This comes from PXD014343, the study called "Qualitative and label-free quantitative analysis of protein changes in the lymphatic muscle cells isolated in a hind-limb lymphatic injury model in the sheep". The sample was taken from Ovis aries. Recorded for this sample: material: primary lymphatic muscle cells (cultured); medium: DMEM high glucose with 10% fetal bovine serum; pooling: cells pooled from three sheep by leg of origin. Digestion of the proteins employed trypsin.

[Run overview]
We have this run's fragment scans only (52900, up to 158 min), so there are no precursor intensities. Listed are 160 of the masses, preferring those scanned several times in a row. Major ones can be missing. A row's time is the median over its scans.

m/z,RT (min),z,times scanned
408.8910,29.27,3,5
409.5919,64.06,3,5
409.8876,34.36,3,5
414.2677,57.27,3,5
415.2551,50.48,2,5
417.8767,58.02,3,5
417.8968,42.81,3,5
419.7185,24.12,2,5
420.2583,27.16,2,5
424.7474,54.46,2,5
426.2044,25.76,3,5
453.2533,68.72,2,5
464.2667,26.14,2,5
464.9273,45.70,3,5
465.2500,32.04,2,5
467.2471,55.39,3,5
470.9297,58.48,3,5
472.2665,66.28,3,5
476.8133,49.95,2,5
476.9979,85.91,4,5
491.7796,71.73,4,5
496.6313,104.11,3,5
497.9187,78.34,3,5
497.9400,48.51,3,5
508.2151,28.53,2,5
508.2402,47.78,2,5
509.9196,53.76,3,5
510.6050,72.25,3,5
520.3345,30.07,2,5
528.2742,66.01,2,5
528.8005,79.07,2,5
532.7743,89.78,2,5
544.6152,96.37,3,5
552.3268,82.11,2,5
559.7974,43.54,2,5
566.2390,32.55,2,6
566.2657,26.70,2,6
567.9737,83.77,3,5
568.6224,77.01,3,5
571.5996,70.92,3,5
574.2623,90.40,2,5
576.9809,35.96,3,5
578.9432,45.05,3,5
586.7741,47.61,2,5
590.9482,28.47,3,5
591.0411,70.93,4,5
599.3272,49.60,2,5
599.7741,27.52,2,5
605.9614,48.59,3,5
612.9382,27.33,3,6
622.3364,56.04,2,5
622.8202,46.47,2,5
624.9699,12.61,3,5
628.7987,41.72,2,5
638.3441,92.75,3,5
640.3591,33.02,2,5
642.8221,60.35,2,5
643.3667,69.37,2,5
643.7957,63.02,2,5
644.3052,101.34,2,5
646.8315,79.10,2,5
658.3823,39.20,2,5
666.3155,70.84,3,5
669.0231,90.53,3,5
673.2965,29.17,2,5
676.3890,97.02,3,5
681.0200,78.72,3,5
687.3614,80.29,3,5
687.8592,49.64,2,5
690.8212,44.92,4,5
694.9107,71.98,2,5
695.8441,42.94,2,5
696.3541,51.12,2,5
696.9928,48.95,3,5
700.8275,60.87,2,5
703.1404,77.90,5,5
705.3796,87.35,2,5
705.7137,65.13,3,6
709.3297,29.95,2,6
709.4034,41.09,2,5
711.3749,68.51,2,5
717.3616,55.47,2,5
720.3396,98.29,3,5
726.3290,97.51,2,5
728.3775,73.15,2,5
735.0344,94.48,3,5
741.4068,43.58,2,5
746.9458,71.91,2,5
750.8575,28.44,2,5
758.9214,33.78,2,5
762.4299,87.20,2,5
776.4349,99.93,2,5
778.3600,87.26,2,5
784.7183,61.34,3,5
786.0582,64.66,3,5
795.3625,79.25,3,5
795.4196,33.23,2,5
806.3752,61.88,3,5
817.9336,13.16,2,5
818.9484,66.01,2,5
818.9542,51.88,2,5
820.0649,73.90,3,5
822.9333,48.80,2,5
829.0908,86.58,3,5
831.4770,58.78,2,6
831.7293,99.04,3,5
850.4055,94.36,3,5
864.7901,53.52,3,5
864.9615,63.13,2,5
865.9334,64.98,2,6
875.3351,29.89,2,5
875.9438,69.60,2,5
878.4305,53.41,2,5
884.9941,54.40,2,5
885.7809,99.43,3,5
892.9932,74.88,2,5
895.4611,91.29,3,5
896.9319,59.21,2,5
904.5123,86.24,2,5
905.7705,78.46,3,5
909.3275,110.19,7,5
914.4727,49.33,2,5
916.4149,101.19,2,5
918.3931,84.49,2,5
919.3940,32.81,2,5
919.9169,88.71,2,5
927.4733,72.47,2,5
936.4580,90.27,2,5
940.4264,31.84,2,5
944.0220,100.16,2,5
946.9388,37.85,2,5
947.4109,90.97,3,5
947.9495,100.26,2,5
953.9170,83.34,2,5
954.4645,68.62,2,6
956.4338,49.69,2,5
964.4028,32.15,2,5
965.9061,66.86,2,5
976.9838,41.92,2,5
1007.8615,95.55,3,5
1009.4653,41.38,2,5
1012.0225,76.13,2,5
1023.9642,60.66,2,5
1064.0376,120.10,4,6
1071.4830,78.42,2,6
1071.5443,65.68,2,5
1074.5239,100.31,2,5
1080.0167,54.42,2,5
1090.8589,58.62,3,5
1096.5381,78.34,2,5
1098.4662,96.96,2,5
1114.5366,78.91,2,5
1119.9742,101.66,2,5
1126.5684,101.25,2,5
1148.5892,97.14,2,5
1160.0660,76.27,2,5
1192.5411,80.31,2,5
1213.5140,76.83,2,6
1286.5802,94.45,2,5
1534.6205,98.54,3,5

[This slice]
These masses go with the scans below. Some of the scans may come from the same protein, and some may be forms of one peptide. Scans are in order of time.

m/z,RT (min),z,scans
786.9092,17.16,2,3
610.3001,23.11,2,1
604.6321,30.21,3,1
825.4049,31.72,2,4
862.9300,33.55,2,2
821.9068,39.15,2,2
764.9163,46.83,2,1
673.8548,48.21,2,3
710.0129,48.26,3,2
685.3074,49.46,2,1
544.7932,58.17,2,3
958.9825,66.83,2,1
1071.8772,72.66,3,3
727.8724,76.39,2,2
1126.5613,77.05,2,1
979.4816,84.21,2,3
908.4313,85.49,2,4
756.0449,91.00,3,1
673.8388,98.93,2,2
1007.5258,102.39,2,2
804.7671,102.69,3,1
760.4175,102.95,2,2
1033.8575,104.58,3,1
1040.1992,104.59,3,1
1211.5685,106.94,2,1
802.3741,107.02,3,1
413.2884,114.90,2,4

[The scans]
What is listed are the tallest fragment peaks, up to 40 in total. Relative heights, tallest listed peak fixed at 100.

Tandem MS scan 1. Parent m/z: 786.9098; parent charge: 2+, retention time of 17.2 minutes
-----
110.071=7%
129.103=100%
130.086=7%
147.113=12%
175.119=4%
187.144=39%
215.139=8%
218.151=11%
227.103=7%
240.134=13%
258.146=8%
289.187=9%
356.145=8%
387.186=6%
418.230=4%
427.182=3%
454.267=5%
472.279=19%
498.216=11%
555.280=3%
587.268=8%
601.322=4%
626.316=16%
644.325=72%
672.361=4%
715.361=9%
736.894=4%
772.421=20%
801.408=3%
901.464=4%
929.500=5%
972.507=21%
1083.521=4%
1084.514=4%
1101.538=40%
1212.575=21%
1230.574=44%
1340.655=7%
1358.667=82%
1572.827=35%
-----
Assignments:
y1-H2O	129.103
y1-NH3	130.086
y1	147.113
a2	187.144
b2	215.139
y2	218.151
internal-PE	227.103
internal-KE-H2O	240.134
internal-KE	258.146
y3	289.187
internal-PEE	356.145
internal-KEE	387.186
y4	418.230
internal-PEEA	427.182
b4-H2O	454.267
b4	472.279
b5	601.322
y6-H2O	626.316
y6	644.325
b6	672.361
y7	772.421
b7	801.408
y8	901.464
b8	929.500
y9	972.507
y10-H2O	1083.521
y10-NH3	1084.514
y10	1101.538
y11-H2O	1212.575
y11	1230.574
y12-H2O	1340.655
y12	1358.667
First choice: TLKEEAEKPEEAAK
ID confidence: 0.99
Source protein: PRKCSH beta subunit of glucosidase II (PRKCSH, A0AC11D1A6)

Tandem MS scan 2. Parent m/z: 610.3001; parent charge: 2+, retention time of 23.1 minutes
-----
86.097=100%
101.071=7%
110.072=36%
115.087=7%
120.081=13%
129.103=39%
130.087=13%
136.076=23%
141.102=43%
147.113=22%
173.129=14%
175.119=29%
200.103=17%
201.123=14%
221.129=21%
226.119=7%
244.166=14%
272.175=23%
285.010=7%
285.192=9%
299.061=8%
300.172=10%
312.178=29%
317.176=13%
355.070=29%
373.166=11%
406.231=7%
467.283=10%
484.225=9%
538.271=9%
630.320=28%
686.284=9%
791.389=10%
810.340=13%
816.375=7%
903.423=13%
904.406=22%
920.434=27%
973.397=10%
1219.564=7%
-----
Assignments:
immonium L/I	86.097
immonium Q	101.071
y1-H2O	129.103
y1-NH3	130.087
y1	147.113
a2	272.175
b2	300.172
y4	406.231
y7	791.389
y8	920.434
First choice: LWEEQQATSK
ID confidence: 0.90
Source protein: PRKCSH beta subunit of glucosidase II (PRKCSH, A0AC11D1A6)

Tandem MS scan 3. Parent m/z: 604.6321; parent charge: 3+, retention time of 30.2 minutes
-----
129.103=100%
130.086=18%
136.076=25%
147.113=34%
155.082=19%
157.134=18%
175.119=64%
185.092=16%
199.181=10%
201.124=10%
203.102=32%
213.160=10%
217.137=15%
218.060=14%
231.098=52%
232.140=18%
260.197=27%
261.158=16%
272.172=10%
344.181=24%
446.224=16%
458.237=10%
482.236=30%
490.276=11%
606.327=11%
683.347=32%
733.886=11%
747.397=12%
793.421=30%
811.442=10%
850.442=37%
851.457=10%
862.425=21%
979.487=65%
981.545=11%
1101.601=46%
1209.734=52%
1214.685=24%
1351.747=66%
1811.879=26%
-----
Assignments:
y1	175.119
b2	218.060
y2	232.140
y4	458.237
y13²⁺	733.886
y10	1101.601
y11	1214.685
y12	1351.747
p	1811.879
First choice: GC(cam)QDHLTLSVSRPEGR
ID confidence: 0.99
Source protein: PDZ and LIM domain 4 (PDLIM4, A0AC11AMR4)
Likely also present: TEEGPTLSYGR (2+, m/z 605.29): b2 231.098, y4 482.236, y7 793.421, y8 850.442, y9 979.487

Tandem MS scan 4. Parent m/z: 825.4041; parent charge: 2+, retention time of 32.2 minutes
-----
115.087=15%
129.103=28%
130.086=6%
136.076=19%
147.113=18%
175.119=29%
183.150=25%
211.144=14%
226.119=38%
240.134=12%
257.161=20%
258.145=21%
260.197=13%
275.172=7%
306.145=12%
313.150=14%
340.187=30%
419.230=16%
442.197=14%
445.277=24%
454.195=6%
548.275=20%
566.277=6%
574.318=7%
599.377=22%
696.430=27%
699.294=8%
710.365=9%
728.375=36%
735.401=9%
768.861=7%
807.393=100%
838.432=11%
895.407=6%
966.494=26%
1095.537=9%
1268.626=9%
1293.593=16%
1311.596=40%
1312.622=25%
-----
Assignments:
y1-H2O	129.103
y1-NH3	130.086
immonium Y	136.076
y1	147.113
a2	183.150
b2	211.144
y2-H2O	257.161
y2-NH3	258.145
y2	275.172
internal-PQS	313.150
y4	445.277
y10²⁺	548.275
y5	574.318
y14²⁺	768.861
y7	838.432
b9-H2O	895.407
y9	966.494
y10	1095.537
y12-H2O	1293.593
y12	1311.596
First choice: IPQSEEGATYEGIQK
ID confidence: 0.99
Source protein: Aldehyde dehydrogenase 1 family member L2 (ALDH1L2, A0AC11BNV5)

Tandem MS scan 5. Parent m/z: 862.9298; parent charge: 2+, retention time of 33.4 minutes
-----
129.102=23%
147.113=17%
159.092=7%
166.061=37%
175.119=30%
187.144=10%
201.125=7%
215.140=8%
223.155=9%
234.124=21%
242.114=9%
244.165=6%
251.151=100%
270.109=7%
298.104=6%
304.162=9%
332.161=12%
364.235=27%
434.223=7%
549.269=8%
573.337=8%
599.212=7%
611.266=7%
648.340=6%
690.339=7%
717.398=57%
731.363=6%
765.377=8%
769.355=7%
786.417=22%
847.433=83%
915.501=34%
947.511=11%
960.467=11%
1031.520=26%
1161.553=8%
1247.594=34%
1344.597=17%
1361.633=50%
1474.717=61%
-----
Assignments:
y1	175.119
internal-LT-CO	187.144
internal-LT	215.140
a2	223.155
internal-GSP	242.114
b2	251.151
b3	364.235
y5	573.337
y7	717.398
y9	960.467
y10	1031.520
y12	1247.594
y13-NH3	1344.597
y13	1361.633
y14	1474.717
First choice: IHINSEAQDGSPLTSR
ID confidence: 0.99
Source protein: PDZ and LIM domain 4 (PDLIM4, A0AC11AMR4)

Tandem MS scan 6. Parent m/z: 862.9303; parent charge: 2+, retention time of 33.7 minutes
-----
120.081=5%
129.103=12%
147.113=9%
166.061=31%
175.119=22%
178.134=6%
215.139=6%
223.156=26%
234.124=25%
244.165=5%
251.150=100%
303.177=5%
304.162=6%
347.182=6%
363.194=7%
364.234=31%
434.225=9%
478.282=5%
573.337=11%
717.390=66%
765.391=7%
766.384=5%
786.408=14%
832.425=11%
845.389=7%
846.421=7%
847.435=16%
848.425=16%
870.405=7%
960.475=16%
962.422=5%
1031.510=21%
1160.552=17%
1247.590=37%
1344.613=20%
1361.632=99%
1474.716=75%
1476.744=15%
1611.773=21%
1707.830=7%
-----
Same precursor as scan 5 and at about the same time. Recurring here: scan 5's y1, y5, y7, y9, y10, y12, y13 and y14.
Assignments:
y1	175.119
internal-LT	215.139
a2	223.156
b2	251.150
b3	364.234
b4	478.282
y5	573.337
y7	717.390
b7	765.391
y9	960.475
y10	1031.510
y11	1160.552
y12	1247.590
y13-NH3	1344.613
y13	1361.632
y14	1474.716
y15	1611.773
First choice: IHINSEAQDGSPLTSR
ID confidence: 0.99
Source protein: PDZ and LIM domain 4 (PDLIM4, A0AC11AMR4)

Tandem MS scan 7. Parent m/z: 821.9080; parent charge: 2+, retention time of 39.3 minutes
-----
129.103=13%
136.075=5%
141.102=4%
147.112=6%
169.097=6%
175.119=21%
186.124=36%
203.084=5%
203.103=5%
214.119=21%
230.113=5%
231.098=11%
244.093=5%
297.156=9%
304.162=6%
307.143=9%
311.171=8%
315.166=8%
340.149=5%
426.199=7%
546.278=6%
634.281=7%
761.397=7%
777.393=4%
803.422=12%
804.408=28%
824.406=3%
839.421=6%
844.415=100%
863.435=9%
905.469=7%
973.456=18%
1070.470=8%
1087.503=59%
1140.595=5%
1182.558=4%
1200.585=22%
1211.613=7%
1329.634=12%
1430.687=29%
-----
Assignments:
y1-H2O	129.103
immonium Y	136.075
y1	147.112
b2	203.084
b8	804.408
y7	839.421
y10	1140.595
y11	1211.613
First choice: MATQASTLYSNNITK
ID confidence: 0.90
Source protein: NAD(P) transhydrogenase, mitochondrial (NNT, W5PFI3)

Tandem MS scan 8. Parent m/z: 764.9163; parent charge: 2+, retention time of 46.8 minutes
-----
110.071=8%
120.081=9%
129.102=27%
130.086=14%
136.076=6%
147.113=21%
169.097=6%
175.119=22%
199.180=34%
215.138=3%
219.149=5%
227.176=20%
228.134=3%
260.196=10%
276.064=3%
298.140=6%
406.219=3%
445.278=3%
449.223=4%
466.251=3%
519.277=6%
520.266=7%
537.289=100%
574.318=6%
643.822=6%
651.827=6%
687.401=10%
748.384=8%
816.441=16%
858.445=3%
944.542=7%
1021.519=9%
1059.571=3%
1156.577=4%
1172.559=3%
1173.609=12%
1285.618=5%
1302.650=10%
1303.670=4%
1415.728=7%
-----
Assignments:
y1-H2O	129.102
y1-NH3	130.086
y1	147.113
a2	199.180
b2	227.176
y2	260.196
y4	445.278
y5	574.318
y11²⁺	651.827
y6	687.401
y7	816.441
y8	944.542
y10-NH3	1156.577
y10	1173.609
y11-NH3	1285.618
y11	1302.650
y12	1415.728
First choice: ILEDNKELENALK
ID confidence: 0.98
Source protein: Prolyl endopeptidase FAP (JEQ12_009573, A0A836D957)

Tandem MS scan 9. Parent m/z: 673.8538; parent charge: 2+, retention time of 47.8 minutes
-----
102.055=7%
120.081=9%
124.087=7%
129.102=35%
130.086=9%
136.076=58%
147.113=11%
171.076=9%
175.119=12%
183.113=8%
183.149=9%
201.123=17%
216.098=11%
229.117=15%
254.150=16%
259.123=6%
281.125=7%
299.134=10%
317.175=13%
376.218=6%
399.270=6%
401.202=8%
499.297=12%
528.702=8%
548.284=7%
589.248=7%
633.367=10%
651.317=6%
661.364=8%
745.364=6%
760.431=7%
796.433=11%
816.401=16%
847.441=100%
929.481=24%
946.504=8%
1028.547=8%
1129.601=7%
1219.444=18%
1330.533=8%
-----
Assignments:
y1	175.119
b2	216.098
b3-H2O	299.134
y4	499.297
y6	745.364
y7	816.401
y8	929.481
y9	1028.547
y10	1129.601
First choice: NTTVLAMDQVPR via the M+2 peak
ID confidence: 0.99
Source protein: NAD(P) transhydrogenase, mitochondrial (NNT, W5PFI3)

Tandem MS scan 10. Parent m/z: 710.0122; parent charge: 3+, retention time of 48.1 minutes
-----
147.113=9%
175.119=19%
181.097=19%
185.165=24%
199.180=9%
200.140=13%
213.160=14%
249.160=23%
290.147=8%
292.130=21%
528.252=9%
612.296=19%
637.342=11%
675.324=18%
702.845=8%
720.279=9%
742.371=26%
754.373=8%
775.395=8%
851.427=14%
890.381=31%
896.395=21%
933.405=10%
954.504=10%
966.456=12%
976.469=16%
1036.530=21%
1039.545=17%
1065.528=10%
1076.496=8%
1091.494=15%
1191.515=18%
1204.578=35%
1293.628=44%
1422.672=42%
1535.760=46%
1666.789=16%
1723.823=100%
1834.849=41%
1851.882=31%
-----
Assignments:
y1	175.119
a2	249.160
y7	637.342
y11	1036.530
y13-H2O	1204.578
y14	1293.628
y15	1422.672
y16	1535.760
y17	1666.789
y18	1723.823
y19-NH3	1834.849
y19	1851.882
First choice: YLQGMLEAGEGGERPGPGGPR
ID confidence: 0.90
Source protein: PDZ and LIM domain 4 (PDLIM4, A0AC11AMR4)

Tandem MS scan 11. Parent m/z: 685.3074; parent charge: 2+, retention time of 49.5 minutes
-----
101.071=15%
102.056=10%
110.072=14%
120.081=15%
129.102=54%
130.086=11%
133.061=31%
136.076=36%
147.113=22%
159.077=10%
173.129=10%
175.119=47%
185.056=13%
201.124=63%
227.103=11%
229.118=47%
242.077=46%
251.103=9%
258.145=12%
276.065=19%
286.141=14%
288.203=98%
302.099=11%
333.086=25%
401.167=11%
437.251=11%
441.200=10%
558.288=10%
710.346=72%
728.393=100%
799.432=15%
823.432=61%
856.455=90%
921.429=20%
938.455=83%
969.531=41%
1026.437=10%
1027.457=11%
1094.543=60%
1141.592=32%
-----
Assignments:
immonium E	102.056
immonium Y	136.076
y1	175.119
internal-LGS	258.145
b2	276.065
b3	333.086
y3	437.251
y6	710.346
y7	823.432
y8-NH3	921.429
y8	938.455
y10	1094.543
First choice: DC(cam)GVDLGSEVYR
ID confidence: 0.99
Source protein: PDZ and LIM domain 4 (PDLIM4, A0AC11AMR4)
Likely also present: VEGDLGAPEVDIR (2+, m/z 685.35): b2 229.118, b3 286.141, y2 288.203, b4 401.167, y6 728.393, y7 799.432, y8 856.455, y9 969.531, y11 1141.592

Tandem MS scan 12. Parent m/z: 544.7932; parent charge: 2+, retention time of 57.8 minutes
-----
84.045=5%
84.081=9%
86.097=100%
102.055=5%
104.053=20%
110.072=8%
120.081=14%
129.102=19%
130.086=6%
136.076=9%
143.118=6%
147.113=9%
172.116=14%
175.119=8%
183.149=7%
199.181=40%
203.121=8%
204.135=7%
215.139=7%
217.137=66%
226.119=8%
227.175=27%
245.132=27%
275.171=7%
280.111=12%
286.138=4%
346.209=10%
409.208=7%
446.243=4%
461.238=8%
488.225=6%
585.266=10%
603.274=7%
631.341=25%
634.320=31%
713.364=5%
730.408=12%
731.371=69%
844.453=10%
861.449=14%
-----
Assignments:
immonium Q-NH3	84.045
immonium K-NH3	84.081
immonium L/I	86.097
immonium M	104.053
immonium F	120.081
y1-H2O	129.102
y1-NH3	130.086
y1	147.113
internal-IL-CO	199.181
a2	217.137
internal-PQ	226.119
internal-IL	227.175
b2	245.132
y3	409.208
internal-PPQFD	585.266
y5	634.320
y6-H2O	713.364
y6	731.371
y7	844.453
First choice: MILPPQFDK
ID confidence: 0.99
Source protein: Prolyl endopeptidase FAP (JEQ12_009573, A0A836D957)

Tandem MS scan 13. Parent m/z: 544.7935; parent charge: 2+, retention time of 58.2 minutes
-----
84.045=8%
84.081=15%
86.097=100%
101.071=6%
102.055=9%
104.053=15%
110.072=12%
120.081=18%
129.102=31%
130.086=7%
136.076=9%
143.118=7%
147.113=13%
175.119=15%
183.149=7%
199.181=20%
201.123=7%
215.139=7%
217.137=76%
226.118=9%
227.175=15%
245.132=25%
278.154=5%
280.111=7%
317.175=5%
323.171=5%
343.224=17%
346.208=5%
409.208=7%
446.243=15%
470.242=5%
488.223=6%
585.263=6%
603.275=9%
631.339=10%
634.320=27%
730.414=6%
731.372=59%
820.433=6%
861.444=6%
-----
Same precursor as scan 12 and at about the same time. Recurring here: scan 12's b2, y1, y3, y5 and y6.
Assignments:
immonium Q-NH3	84.045
immonium K-NH3	84.081
immonium L/I	86.097
immonium Q	101.071
immonium M	104.053
immonium F	120.081
y1-H2O	129.102
y1-NH3	130.086
y1	147.113
internal-IL-CO	199.181
a2	217.137
internal-PQ	226.118
internal-IL	227.175
b2	245.132
internal-PPQ	323.171
y3	409.208
internal-PPQF	470.242
internal-PPQFD	585.263
y5	634.320
y6	731.372
First choice: MILPPQFDK
ID confidence: 0.99
Source protein: Prolyl endopeptidase FAP (JEQ12_009573, A0A836D957)

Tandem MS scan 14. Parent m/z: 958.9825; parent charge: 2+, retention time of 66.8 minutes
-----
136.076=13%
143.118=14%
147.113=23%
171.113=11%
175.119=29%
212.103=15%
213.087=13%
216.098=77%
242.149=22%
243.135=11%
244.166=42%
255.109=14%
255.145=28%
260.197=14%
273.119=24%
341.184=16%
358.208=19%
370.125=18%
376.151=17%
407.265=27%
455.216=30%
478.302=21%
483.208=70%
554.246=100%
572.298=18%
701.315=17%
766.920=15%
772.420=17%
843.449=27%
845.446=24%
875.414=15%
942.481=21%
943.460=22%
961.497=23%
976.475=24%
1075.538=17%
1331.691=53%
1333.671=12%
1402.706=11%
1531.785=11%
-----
Assignments:
immonium Y	136.076
y1	147.113
b2	216.098
y2	244.166
b3-H2O	255.109
b3	273.119
y3-NH3	341.184
y3	358.208
internal-PDY	376.151
y5	572.298
y7	772.420
y8	843.449
y12	1331.691
First choice: NTGIEAPDYLATVDVNPK
ID confidence: 0.99
Source protein: Selenium binding protein 1 (SELENBP1, A0AC11EF43)

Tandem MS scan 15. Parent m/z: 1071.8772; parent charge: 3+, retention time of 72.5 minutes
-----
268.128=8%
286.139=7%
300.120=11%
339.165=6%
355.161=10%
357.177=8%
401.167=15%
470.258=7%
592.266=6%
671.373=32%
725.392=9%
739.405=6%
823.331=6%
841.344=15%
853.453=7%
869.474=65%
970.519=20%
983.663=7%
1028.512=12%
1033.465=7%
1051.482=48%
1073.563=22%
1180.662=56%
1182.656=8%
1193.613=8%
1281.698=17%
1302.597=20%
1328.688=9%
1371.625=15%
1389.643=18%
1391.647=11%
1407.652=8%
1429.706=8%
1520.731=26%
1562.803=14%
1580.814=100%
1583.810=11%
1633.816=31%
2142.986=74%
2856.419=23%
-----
Assignments:
internal-PTS-H2O	268.128
internal-PTS	286.139
internal-PSD	300.120
internal-PEQ	355.161
internal-PTSA	357.177
internal-PSDT	401.167
internal-PTSAL	470.258
y6	671.373
b8-H2O	823.331
b8	841.344
y8	869.474
y9	970.519
b10-H2O	1033.465
b10	1051.482
y21-NH3²⁺	1073.563
y11	1180.662
y12	1281.698
b14-H2O	1389.643
b14	1407.652
b15	1520.731
y15-H2O	1562.803
y15	1580.814
b16	1633.816
First choice: GDSNQHTTPLPTSALLPSDTPITPTPEQIGK
ID confidence: 0.90
Source protein: Uncharacterized protein (JEQ12_014779, A0A6P7DZ26)

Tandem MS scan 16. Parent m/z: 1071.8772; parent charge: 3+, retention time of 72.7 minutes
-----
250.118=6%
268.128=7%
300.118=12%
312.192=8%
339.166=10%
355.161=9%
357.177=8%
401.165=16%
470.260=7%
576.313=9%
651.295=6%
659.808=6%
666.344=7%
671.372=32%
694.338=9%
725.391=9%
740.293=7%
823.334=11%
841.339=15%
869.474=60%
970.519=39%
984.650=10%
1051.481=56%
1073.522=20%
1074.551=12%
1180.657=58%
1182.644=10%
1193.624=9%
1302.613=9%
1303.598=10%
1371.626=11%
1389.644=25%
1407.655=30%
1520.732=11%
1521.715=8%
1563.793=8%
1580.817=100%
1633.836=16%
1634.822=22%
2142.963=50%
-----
The same precursor as scan 15 and at about the same time. Recurring here: scan 15's b10, b14, b15, y6, y8, y9, y11 and y15.
Assignments:
internal-PSD	300.118
internal-TPL	312.192
internal-PEQ	355.161
internal-PTSA	357.177
internal-PSDT	401.165
internal-PTSAL	470.260
b13-H2O²⁺	659.808
internal-PTPEQI	666.344
y6	671.372
b7	740.293
b8-H2O	823.334
b8	841.339
y8	869.474
y9	970.519
b10	1051.481
y11	1180.657
b14-H2O	1389.644
b14	1407.655
b15	1520.732
y15-NH3	1563.793
y15	1580.817
First choice: GDSNQHTTPLPTSALLPSDTPITPTPEQIGK
ID confidence: 0.90
Source protein: Uncharacterized protein (JEQ12_014779, A0A6P7DZ26)

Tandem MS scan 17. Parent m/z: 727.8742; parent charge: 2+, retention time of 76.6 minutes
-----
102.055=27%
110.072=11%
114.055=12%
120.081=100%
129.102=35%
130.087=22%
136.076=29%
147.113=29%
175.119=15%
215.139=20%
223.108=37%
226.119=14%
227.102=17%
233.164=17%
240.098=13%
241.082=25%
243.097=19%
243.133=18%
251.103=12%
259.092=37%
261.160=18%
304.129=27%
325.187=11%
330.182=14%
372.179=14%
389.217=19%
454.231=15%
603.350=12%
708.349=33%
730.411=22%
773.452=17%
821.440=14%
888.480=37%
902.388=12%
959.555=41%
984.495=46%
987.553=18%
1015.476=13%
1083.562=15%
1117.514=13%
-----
Assignments:
a1	102.055
immonium Y	136.076
y1	175.119
b2-H2O	241.082
b2	259.092
b3	372.179
y5	708.349
y6	821.440
y7	984.495
y8	1083.562
First choice: EELVYLPC(cam)IYR
ID confidence: 0.99
Source protein: Selenium binding protein 1 (SELENBP1, A0AC11EF43)

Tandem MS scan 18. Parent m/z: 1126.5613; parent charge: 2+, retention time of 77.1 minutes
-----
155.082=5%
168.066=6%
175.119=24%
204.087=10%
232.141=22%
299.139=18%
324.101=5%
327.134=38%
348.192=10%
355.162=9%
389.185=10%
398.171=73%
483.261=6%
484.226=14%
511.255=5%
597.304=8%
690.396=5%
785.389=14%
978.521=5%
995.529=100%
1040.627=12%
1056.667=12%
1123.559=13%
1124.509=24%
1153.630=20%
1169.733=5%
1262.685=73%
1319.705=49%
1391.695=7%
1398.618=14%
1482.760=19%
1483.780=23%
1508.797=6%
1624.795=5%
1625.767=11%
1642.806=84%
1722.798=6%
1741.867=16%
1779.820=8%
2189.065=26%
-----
Assignments:
internal-GP	155.082
y1	175.119
y2	232.141
a2	299.139
internal-C(cam)Y	324.101
b2	327.134
internal-YAL	348.192
b3	398.171
a4	483.261
y4	484.226
b4	511.255
y5	597.304
y7	785.389
y9	995.529
y12	1262.685
y13	1319.705
y14	1482.760
y15-H2O	1624.795
y15-NH3	1625.767
y15	1642.806
y16	1741.867
First choice: YYALVC(cam)YGPGLPISTLHDGR
ID confidence: 0.99
Source protein: Prolyl endopeptidase FAP (JEQ12_009573, A0A836D957)

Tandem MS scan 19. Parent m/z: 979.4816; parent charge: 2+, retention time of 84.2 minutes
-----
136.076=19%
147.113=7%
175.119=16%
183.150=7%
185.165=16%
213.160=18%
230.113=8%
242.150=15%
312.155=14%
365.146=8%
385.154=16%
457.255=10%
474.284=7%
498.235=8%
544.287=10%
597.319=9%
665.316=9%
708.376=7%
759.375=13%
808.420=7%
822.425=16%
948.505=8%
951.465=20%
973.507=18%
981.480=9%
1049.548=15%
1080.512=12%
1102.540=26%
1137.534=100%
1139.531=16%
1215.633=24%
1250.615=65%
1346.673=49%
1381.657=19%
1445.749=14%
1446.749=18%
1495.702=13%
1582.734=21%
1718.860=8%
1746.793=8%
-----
Assignments:
immonium Y	136.076
y1	175.119
a2	185.165
b2	213.160
internal-YSN	365.146
y3-NH3	457.255
y3	474.284
y6	822.425
y7	951.465
y8	1080.512
y9	1137.534
y10	1250.615
y11	1381.657
y12	1495.702
y13	1582.734
First choice: VLYSNMLGEENAYLWR
ID confidence: 0.99
Source protein: Solute carrier family 25 member 3 (JEQ12_014699, A0A6P3CXB5)

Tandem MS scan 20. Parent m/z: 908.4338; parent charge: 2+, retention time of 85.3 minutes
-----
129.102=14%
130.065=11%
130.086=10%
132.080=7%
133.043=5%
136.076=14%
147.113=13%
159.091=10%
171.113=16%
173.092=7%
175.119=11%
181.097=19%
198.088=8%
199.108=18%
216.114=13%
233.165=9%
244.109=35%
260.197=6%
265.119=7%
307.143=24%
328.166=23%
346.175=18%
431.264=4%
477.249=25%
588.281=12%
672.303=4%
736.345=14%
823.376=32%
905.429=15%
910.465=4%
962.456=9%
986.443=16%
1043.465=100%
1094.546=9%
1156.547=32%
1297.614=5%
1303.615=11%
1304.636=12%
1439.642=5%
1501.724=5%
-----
Assignments:
y1-H2O	129.102
y1-NH3	130.086
immonium C(cam)	133.043
immonium Y	136.076
y1	147.113
immonium W	159.091
internal-IG	171.113
internal-PT-H2O	181.097
internal-PT	199.108
a2	216.114
b2	244.109
y2	307.143
internal-PTF-H2O	328.166
internal-PTF	346.175
y4	477.249
y5-NH3	588.281
y6	736.345
y7	823.376
y8	986.443
y9	1043.465
y10	1156.547
y11	1303.615
y13	1501.724
First choice: GWAPTFIGYSMQGLC(cam)K
ID confidence: 0.99
Source protein: Solute carrier family 25 member 3 (JEQ12_014699, A0A6P3CXB5)

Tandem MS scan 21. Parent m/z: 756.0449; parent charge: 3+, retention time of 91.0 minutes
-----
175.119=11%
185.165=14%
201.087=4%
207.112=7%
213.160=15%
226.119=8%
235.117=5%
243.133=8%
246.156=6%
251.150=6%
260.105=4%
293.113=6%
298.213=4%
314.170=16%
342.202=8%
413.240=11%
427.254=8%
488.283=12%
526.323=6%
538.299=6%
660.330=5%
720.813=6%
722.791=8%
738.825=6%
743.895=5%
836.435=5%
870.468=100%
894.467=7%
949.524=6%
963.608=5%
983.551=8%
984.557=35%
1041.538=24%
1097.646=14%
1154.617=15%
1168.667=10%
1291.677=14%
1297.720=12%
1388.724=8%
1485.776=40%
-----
Assignments:
y1	175.119
b2	260.105
y7	836.435
y8	949.524
First choice: MQAQAMIETSPQLNMVGLFR via the M+1 peak
ID confidence: 0.60
Source protein: Mitochondrial adenyl nucleotide antiporter SLC25A24 (JEQ12_000615, A0A6P3YF57), if the peptide is right

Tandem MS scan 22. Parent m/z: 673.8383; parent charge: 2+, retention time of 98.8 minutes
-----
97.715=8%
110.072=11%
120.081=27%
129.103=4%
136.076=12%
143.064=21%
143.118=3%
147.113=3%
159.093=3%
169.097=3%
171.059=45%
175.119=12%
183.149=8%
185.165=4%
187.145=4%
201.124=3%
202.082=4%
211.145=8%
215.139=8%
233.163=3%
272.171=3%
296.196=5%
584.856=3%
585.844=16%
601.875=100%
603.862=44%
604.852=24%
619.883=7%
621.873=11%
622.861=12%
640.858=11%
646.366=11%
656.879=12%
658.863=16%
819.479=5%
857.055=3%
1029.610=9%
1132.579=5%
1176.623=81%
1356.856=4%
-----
Assignments: none made
First choice: no reliable match

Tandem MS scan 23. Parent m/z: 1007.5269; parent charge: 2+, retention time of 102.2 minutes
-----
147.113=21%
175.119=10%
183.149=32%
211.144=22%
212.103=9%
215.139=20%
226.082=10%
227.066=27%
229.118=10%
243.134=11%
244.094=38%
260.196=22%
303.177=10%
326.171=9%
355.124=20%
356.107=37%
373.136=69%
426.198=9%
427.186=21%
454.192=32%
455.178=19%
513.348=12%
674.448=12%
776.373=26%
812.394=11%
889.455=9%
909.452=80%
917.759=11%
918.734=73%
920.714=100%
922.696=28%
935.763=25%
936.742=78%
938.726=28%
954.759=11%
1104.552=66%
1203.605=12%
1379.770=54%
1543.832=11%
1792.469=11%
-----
Assignments:
y1	147.113
b2-H2O	226.082
b2-NH3	227.066
b2	244.094
y2	260.196
b3-H2O	355.124
b3-NH3	356.107
b3	373.136
b4-H2O	454.192
b4-NH3	455.178
y6	674.448
y12	1379.770
First choice: QDEVYYDNSILTSLLLK
ID confidence: 0.90
Source protein: 11-beta-hydroxysteroid dehydrogenase 1 (HSD11B1, P51975)

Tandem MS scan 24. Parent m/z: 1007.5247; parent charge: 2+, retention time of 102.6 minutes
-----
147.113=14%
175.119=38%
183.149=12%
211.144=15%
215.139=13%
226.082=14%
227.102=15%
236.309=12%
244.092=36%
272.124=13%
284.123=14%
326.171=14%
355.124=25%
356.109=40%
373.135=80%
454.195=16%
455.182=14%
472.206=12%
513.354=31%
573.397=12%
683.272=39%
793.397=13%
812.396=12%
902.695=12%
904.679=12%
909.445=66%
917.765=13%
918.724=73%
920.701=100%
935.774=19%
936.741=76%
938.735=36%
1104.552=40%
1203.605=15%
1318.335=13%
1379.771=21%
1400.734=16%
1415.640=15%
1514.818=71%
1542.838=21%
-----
The same precursor as scan 23 and at about the same time. Recurring here: that scan's b2, b3, y1 and y12.
Assignments:
y1	147.113
b2-H2O	226.082
b2	244.092
b3-H2O	355.124
b3-NH3	356.109
b3	373.135
b4-H2O	454.195
b4-NH3	455.182
b4	472.206
y5	573.397
y12	1379.771
y13	1542.838
First choice: QDEVYYDNSILTSLLLK
ID confidence: 0.90
Source protein: 11-beta-hydroxysteroid dehydrogenase 1 (HSD11B1, P51975)

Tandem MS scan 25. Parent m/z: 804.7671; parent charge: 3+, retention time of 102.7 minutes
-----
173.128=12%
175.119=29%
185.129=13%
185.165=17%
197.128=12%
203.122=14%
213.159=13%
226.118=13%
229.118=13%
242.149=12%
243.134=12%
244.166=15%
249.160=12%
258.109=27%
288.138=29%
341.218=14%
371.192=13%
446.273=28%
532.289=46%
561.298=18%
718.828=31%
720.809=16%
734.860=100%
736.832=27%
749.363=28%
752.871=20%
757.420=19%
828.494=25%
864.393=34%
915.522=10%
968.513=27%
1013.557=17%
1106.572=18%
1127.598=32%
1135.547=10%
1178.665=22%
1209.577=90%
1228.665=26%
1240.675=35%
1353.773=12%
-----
Assignments:
y1	175.119
b3	258.109
b4	371.192
y8	1013.557
y9	1127.598
y10	1240.675
y11	1353.773
First choice: AGELVGGLDMLILNHINYTPLR via the M+3 peak
ID confidence: 0.90
Source protein: 11-beta-hydroxysteroid dehydrogenase 1 (HSD11B1, P51975)

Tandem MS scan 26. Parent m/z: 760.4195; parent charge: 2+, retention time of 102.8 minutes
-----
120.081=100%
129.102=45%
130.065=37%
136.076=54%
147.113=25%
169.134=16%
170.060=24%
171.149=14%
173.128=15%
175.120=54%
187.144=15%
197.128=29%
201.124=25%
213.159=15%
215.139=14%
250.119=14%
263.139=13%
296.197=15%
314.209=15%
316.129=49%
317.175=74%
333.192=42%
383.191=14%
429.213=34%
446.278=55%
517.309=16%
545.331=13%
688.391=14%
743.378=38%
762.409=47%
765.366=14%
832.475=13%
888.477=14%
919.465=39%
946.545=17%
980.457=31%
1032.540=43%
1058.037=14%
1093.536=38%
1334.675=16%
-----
Assignments:
immonium F	120.081
y1	175.120
b2	213.159
b3-H2O	296.197
b3	314.209
y6²⁺	383.191
y6	765.366
y8	980.457
y9	1093.536
First choice: VLTLIQSWADAFR
ID confidence: 0.99
Source protein: Uncharacterized protein (JEQ12_014779, A0A6P7DZ26)

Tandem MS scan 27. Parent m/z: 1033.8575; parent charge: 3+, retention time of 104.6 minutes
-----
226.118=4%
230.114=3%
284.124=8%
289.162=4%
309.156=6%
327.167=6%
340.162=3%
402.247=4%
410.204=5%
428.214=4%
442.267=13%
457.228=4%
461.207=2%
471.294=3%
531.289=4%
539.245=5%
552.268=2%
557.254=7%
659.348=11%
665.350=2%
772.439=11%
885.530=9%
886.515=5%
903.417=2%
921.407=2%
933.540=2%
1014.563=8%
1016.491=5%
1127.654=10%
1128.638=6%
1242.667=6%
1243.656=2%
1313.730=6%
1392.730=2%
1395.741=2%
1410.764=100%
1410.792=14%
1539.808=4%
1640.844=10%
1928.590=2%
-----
Assignments:
internal-TQ	230.114
internal-PAD	284.124
y2	289.162
internal-PTQ-H2O	309.156
internal-PTQ	327.167
y3	402.247
internal-PTQT	428.214
internal-SEML	461.207
y4	531.289
y5	659.348
y6	772.439
y7	885.530
b8	921.407
y8	1014.563
b9-H2O	1016.491
y9	1127.654
y10	1242.667
y11	1313.730
y12-H2O	1392.730
y12	1410.764
y13	1539.808
y14	1640.844
First choice: VMSEMLTELVPTQTEPADLELLQELNR
ID confidence: 0.99
Source protein: Uncharacterized protein (JEQ12_014779, A0A6P7DZ26)

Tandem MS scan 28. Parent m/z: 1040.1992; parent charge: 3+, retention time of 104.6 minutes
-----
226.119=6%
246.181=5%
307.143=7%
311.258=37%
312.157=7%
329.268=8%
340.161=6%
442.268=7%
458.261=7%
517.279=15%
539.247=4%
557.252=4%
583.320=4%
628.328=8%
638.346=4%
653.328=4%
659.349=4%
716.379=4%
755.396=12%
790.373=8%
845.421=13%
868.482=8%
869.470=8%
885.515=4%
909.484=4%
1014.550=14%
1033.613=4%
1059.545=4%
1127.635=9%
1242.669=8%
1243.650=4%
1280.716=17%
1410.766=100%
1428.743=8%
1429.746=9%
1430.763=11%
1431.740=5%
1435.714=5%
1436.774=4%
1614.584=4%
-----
Assignments:
internal-PTQTE	557.252
y5	659.349
y6-NH3	755.396
y7-NH3	868.482
y7	885.515
y8	1014.550
y9	1127.635
y10	1242.669
y12	1410.766
First choice: VMSEM(ox)LTELVPTQTEPADLELLQELNR via the M+3 peak
ID confidence: 0.30
Alternatives: VM(ox)SEMLTELVPTQTEPADLELLQELNR via the M+3 peak (confidence 0.20)
The site of the modification is ambiguous.
Source protein: Uncharacterized protein (JEQ12_014779, A0A6P7DZ26), if the peptide is right

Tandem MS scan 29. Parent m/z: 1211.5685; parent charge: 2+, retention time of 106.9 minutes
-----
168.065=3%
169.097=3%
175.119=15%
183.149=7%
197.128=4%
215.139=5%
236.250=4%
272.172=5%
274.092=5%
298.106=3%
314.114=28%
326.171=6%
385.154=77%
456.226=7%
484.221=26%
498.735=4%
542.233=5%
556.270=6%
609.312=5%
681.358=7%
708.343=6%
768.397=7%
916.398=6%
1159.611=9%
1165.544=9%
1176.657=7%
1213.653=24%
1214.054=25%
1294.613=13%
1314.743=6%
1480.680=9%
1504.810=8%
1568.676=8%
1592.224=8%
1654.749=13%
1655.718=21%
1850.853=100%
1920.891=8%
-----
Assignments:
y1	175.119
y5	681.358
b8	768.397
y9	1165.544
y10	1294.613
y11	1480.680
b15	1654.749
y15	1850.853
First choice: C(cam)GIAVAPVSSWEYYASIYTER
ID confidence: 0.90
Source protein: Prolyl endopeptidase FAP (JEQ12_009573, A0A836D957)

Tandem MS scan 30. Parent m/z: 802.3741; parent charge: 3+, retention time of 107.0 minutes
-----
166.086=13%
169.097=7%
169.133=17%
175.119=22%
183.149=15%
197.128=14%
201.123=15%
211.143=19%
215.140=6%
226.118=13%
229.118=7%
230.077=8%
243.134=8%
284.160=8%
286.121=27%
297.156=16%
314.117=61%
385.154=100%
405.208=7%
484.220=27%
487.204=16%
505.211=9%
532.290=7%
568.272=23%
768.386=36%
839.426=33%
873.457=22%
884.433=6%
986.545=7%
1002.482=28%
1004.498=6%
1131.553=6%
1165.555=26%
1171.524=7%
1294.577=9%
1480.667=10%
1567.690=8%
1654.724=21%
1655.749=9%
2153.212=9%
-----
Relative to scan 29, this peptide measures about 17.02 Da lighter. Recurring here: scan 29's y1, y9 and y11.
Assignments:
internal-AP	169.097
internal-PV-CO	169.133
y1	175.119
internal-PV	197.128
internal-SI	201.123
internal-PVS	284.160
a3	286.121
b3	314.117
b4	385.154
y3	405.208
b5	484.220
y4	568.272
y6	768.386
y7	839.426
y8	1002.482
y20²⁺	1131.553
y9	1165.555
y10	1294.577
y11	1480.667
y12	1567.690
y13	1654.724
First choice: C(pyrocam)GIAVAPVSSWEYYASIYTER
ID confidence: 0.85
Source protein: Prolyl endopeptidase FAP (JEQ12_009573, A0A836D957)

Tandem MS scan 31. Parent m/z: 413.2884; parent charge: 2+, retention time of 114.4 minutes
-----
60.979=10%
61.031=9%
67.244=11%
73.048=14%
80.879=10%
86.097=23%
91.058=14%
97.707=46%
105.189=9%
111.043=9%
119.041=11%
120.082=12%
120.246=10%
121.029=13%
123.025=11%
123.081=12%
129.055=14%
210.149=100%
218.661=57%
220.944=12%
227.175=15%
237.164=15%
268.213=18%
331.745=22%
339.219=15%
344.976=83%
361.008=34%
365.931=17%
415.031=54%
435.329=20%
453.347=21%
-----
Assignments:
immonium L/I	86.097
b2	227.175
First choice: LLPRKAK
ID confidence: 0.60
Source protein: Coilin (COIL, A0AC11CDW5), if the peptide is right

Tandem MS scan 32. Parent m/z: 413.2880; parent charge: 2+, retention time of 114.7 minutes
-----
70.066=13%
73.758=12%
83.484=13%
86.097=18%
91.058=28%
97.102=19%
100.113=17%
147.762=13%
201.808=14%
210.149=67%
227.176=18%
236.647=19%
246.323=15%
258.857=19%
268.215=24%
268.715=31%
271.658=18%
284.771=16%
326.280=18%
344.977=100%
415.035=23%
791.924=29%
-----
Assignments:
immonium P	70.066
immonium L/I	86.097
b2	227.176
First choice: LLPRKAK
ID confidence: 0.60
Source protein: Coilin (COIL, A0AC11CDW5), if the peptide is right

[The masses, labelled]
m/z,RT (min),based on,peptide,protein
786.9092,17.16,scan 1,TLKEEAEKPEEAAK,PRKCSH
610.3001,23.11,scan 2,LWEEQQATSK,PRKCSH
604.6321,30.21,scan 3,GC(cam)QDHLTLSVSRPEGR,PDLIM4
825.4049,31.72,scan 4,IPQSEEGATYEGIQK,ALDH1L2
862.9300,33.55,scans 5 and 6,IHINSEAQDGSPLTSR,PDLIM4
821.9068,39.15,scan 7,MATQASTLYSNNITK,NNT
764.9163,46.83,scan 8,ILEDNKELENALK,Prolyl endopeptidase FAP (A0A836D957)
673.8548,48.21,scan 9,NTTVLAMDQVPR via the M+2 peak,NNT
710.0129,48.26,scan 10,YLQGMLEAGEGGERPGPGGPR,PDLIM4
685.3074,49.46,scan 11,DC(cam)GVDLGSEVYR,PDLIM4
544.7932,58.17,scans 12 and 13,MILPPQFDK,Prolyl endopeptidase FAP (A0A836D957)
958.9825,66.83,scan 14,NTGIEAPDYLATVDVNPK,SELENBP1
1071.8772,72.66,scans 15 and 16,GDSNQHTTPLPTSALLPSDTPITPTPEQIGK,Uncharacterized protein (A0A6P7DZ26)
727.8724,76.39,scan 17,EELVYLPC(cam)IYR,SELENBP1
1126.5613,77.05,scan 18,YYALVC(cam)YGPGLPISTLHDGR,Prolyl endopeptidase FAP (A0A836D957)
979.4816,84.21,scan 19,VLYSNMLGEENAYLWR,Solute carrier family 25 member 3 (A0A6P3CXB5)
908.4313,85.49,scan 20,GWAPTFIGYSMQGLC(cam)K,Solute carrier family 25 member 3 (A0A6P3CXB5)
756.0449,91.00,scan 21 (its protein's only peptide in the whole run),MQAQAMIETSPQLNMVGLFR via the M+1 peak (uncertain),"Mitochondrial adenyl nucleotide antiporter SLC25A24 (A0A6P3YF57), if the peptide is right (rests on one peptide)"
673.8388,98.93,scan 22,not assigned,-
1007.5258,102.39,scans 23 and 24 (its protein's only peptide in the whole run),QDEVYYDNSILTSLLLK,HSD11B1 (rests on one peptide)
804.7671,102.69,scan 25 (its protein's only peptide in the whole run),AGELVGGLDMLILNHINYTPLR via the M+3 peak,HSD11B1 (rests on one peptide)
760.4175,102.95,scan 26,VLTLIQSWADAFR,Uncharacterized protein (A0A6P7DZ26)
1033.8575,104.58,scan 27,VMSEMLTELVPTQTEPADLELLQELNR,Uncharacterized protein (A0A6P7DZ26)
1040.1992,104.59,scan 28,VMSEM(ox)LTELVPTQTEPADLELLQELNR via the M+3 peak (only a guess),"Uncharacterized protein (A0A6P7DZ26), if the peptide is right"
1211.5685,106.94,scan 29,C(cam)GIAVAPVSSWEYYASIYTER,Prolyl endopeptidase FAP (A0A836D957)
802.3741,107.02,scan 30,C(pyrocam)GIAVAPVSSWEYYASIYTER,Prolyl endopeptidase FAP (A0A836D957)
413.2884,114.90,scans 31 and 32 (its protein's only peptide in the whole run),LLPRKAK (uncertain),"COIL, if the peptide is right (rests on one peptide)"

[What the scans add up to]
- Scans 1 and 2: 2 peptides of PRKCSH beta subunit of glucosidase II (PRKCSH, A0AC11D1A6). These scans cover residues 274-287 and 293-302 of its 630 residues.
- Scans 3, 5, 6, 10 and 11: 4 peptides of PDZ and LIM domain 4 (PDLIM4, A0AC11AMR4). These scans cover residues 71-86, 102-117, 182-193 and 214-234 of its 331 residues.
- Scans 7 and 9: 2 peptides of NAD(P) transhydrogenase, mitochondrial (NNT, W5PFI3). These scans cover residues 171-182 and 380-394 of its 1086 residues.
- Scans 8, 12, 13, 18, 29 and 30: 4 peptides of Prolyl endopeptidase FAP (JEQ12_009573, A0A836D957). These scans cover residues 461-480, 487-499, 522-530 and 643-663 of its 760 residues.
- Scans 14 and 17: 2 peptides of Selenium binding protein 1 (SELENBP1, A0AC11EF43). These scans cover residues 24-52 of its 472 residues.
- Scans 15, 16, 26 and 27: 3 peptides of Uncharacterized protein (JEQ12_014779, A0A6P7DZ26). These scans cover residues 117-129, 189-219 and 233-259 of its 510 residues. Scan 28 may belong here too.
- Scans 19 and 20: 2 peptides of Solute carrier family 25 member 3 (JEQ12_014699, A0A6P3CXB5). These scans cover residues 121-136 and 145-160 of its 361 residues.
- Scans 23, 24 and 25: 2 peptides of 11-beta-hydroxysteroid dehydrogenase 1 (HSD11B1, P51975). These scans cover residues 106-127 and 253-269 of its 292 residues.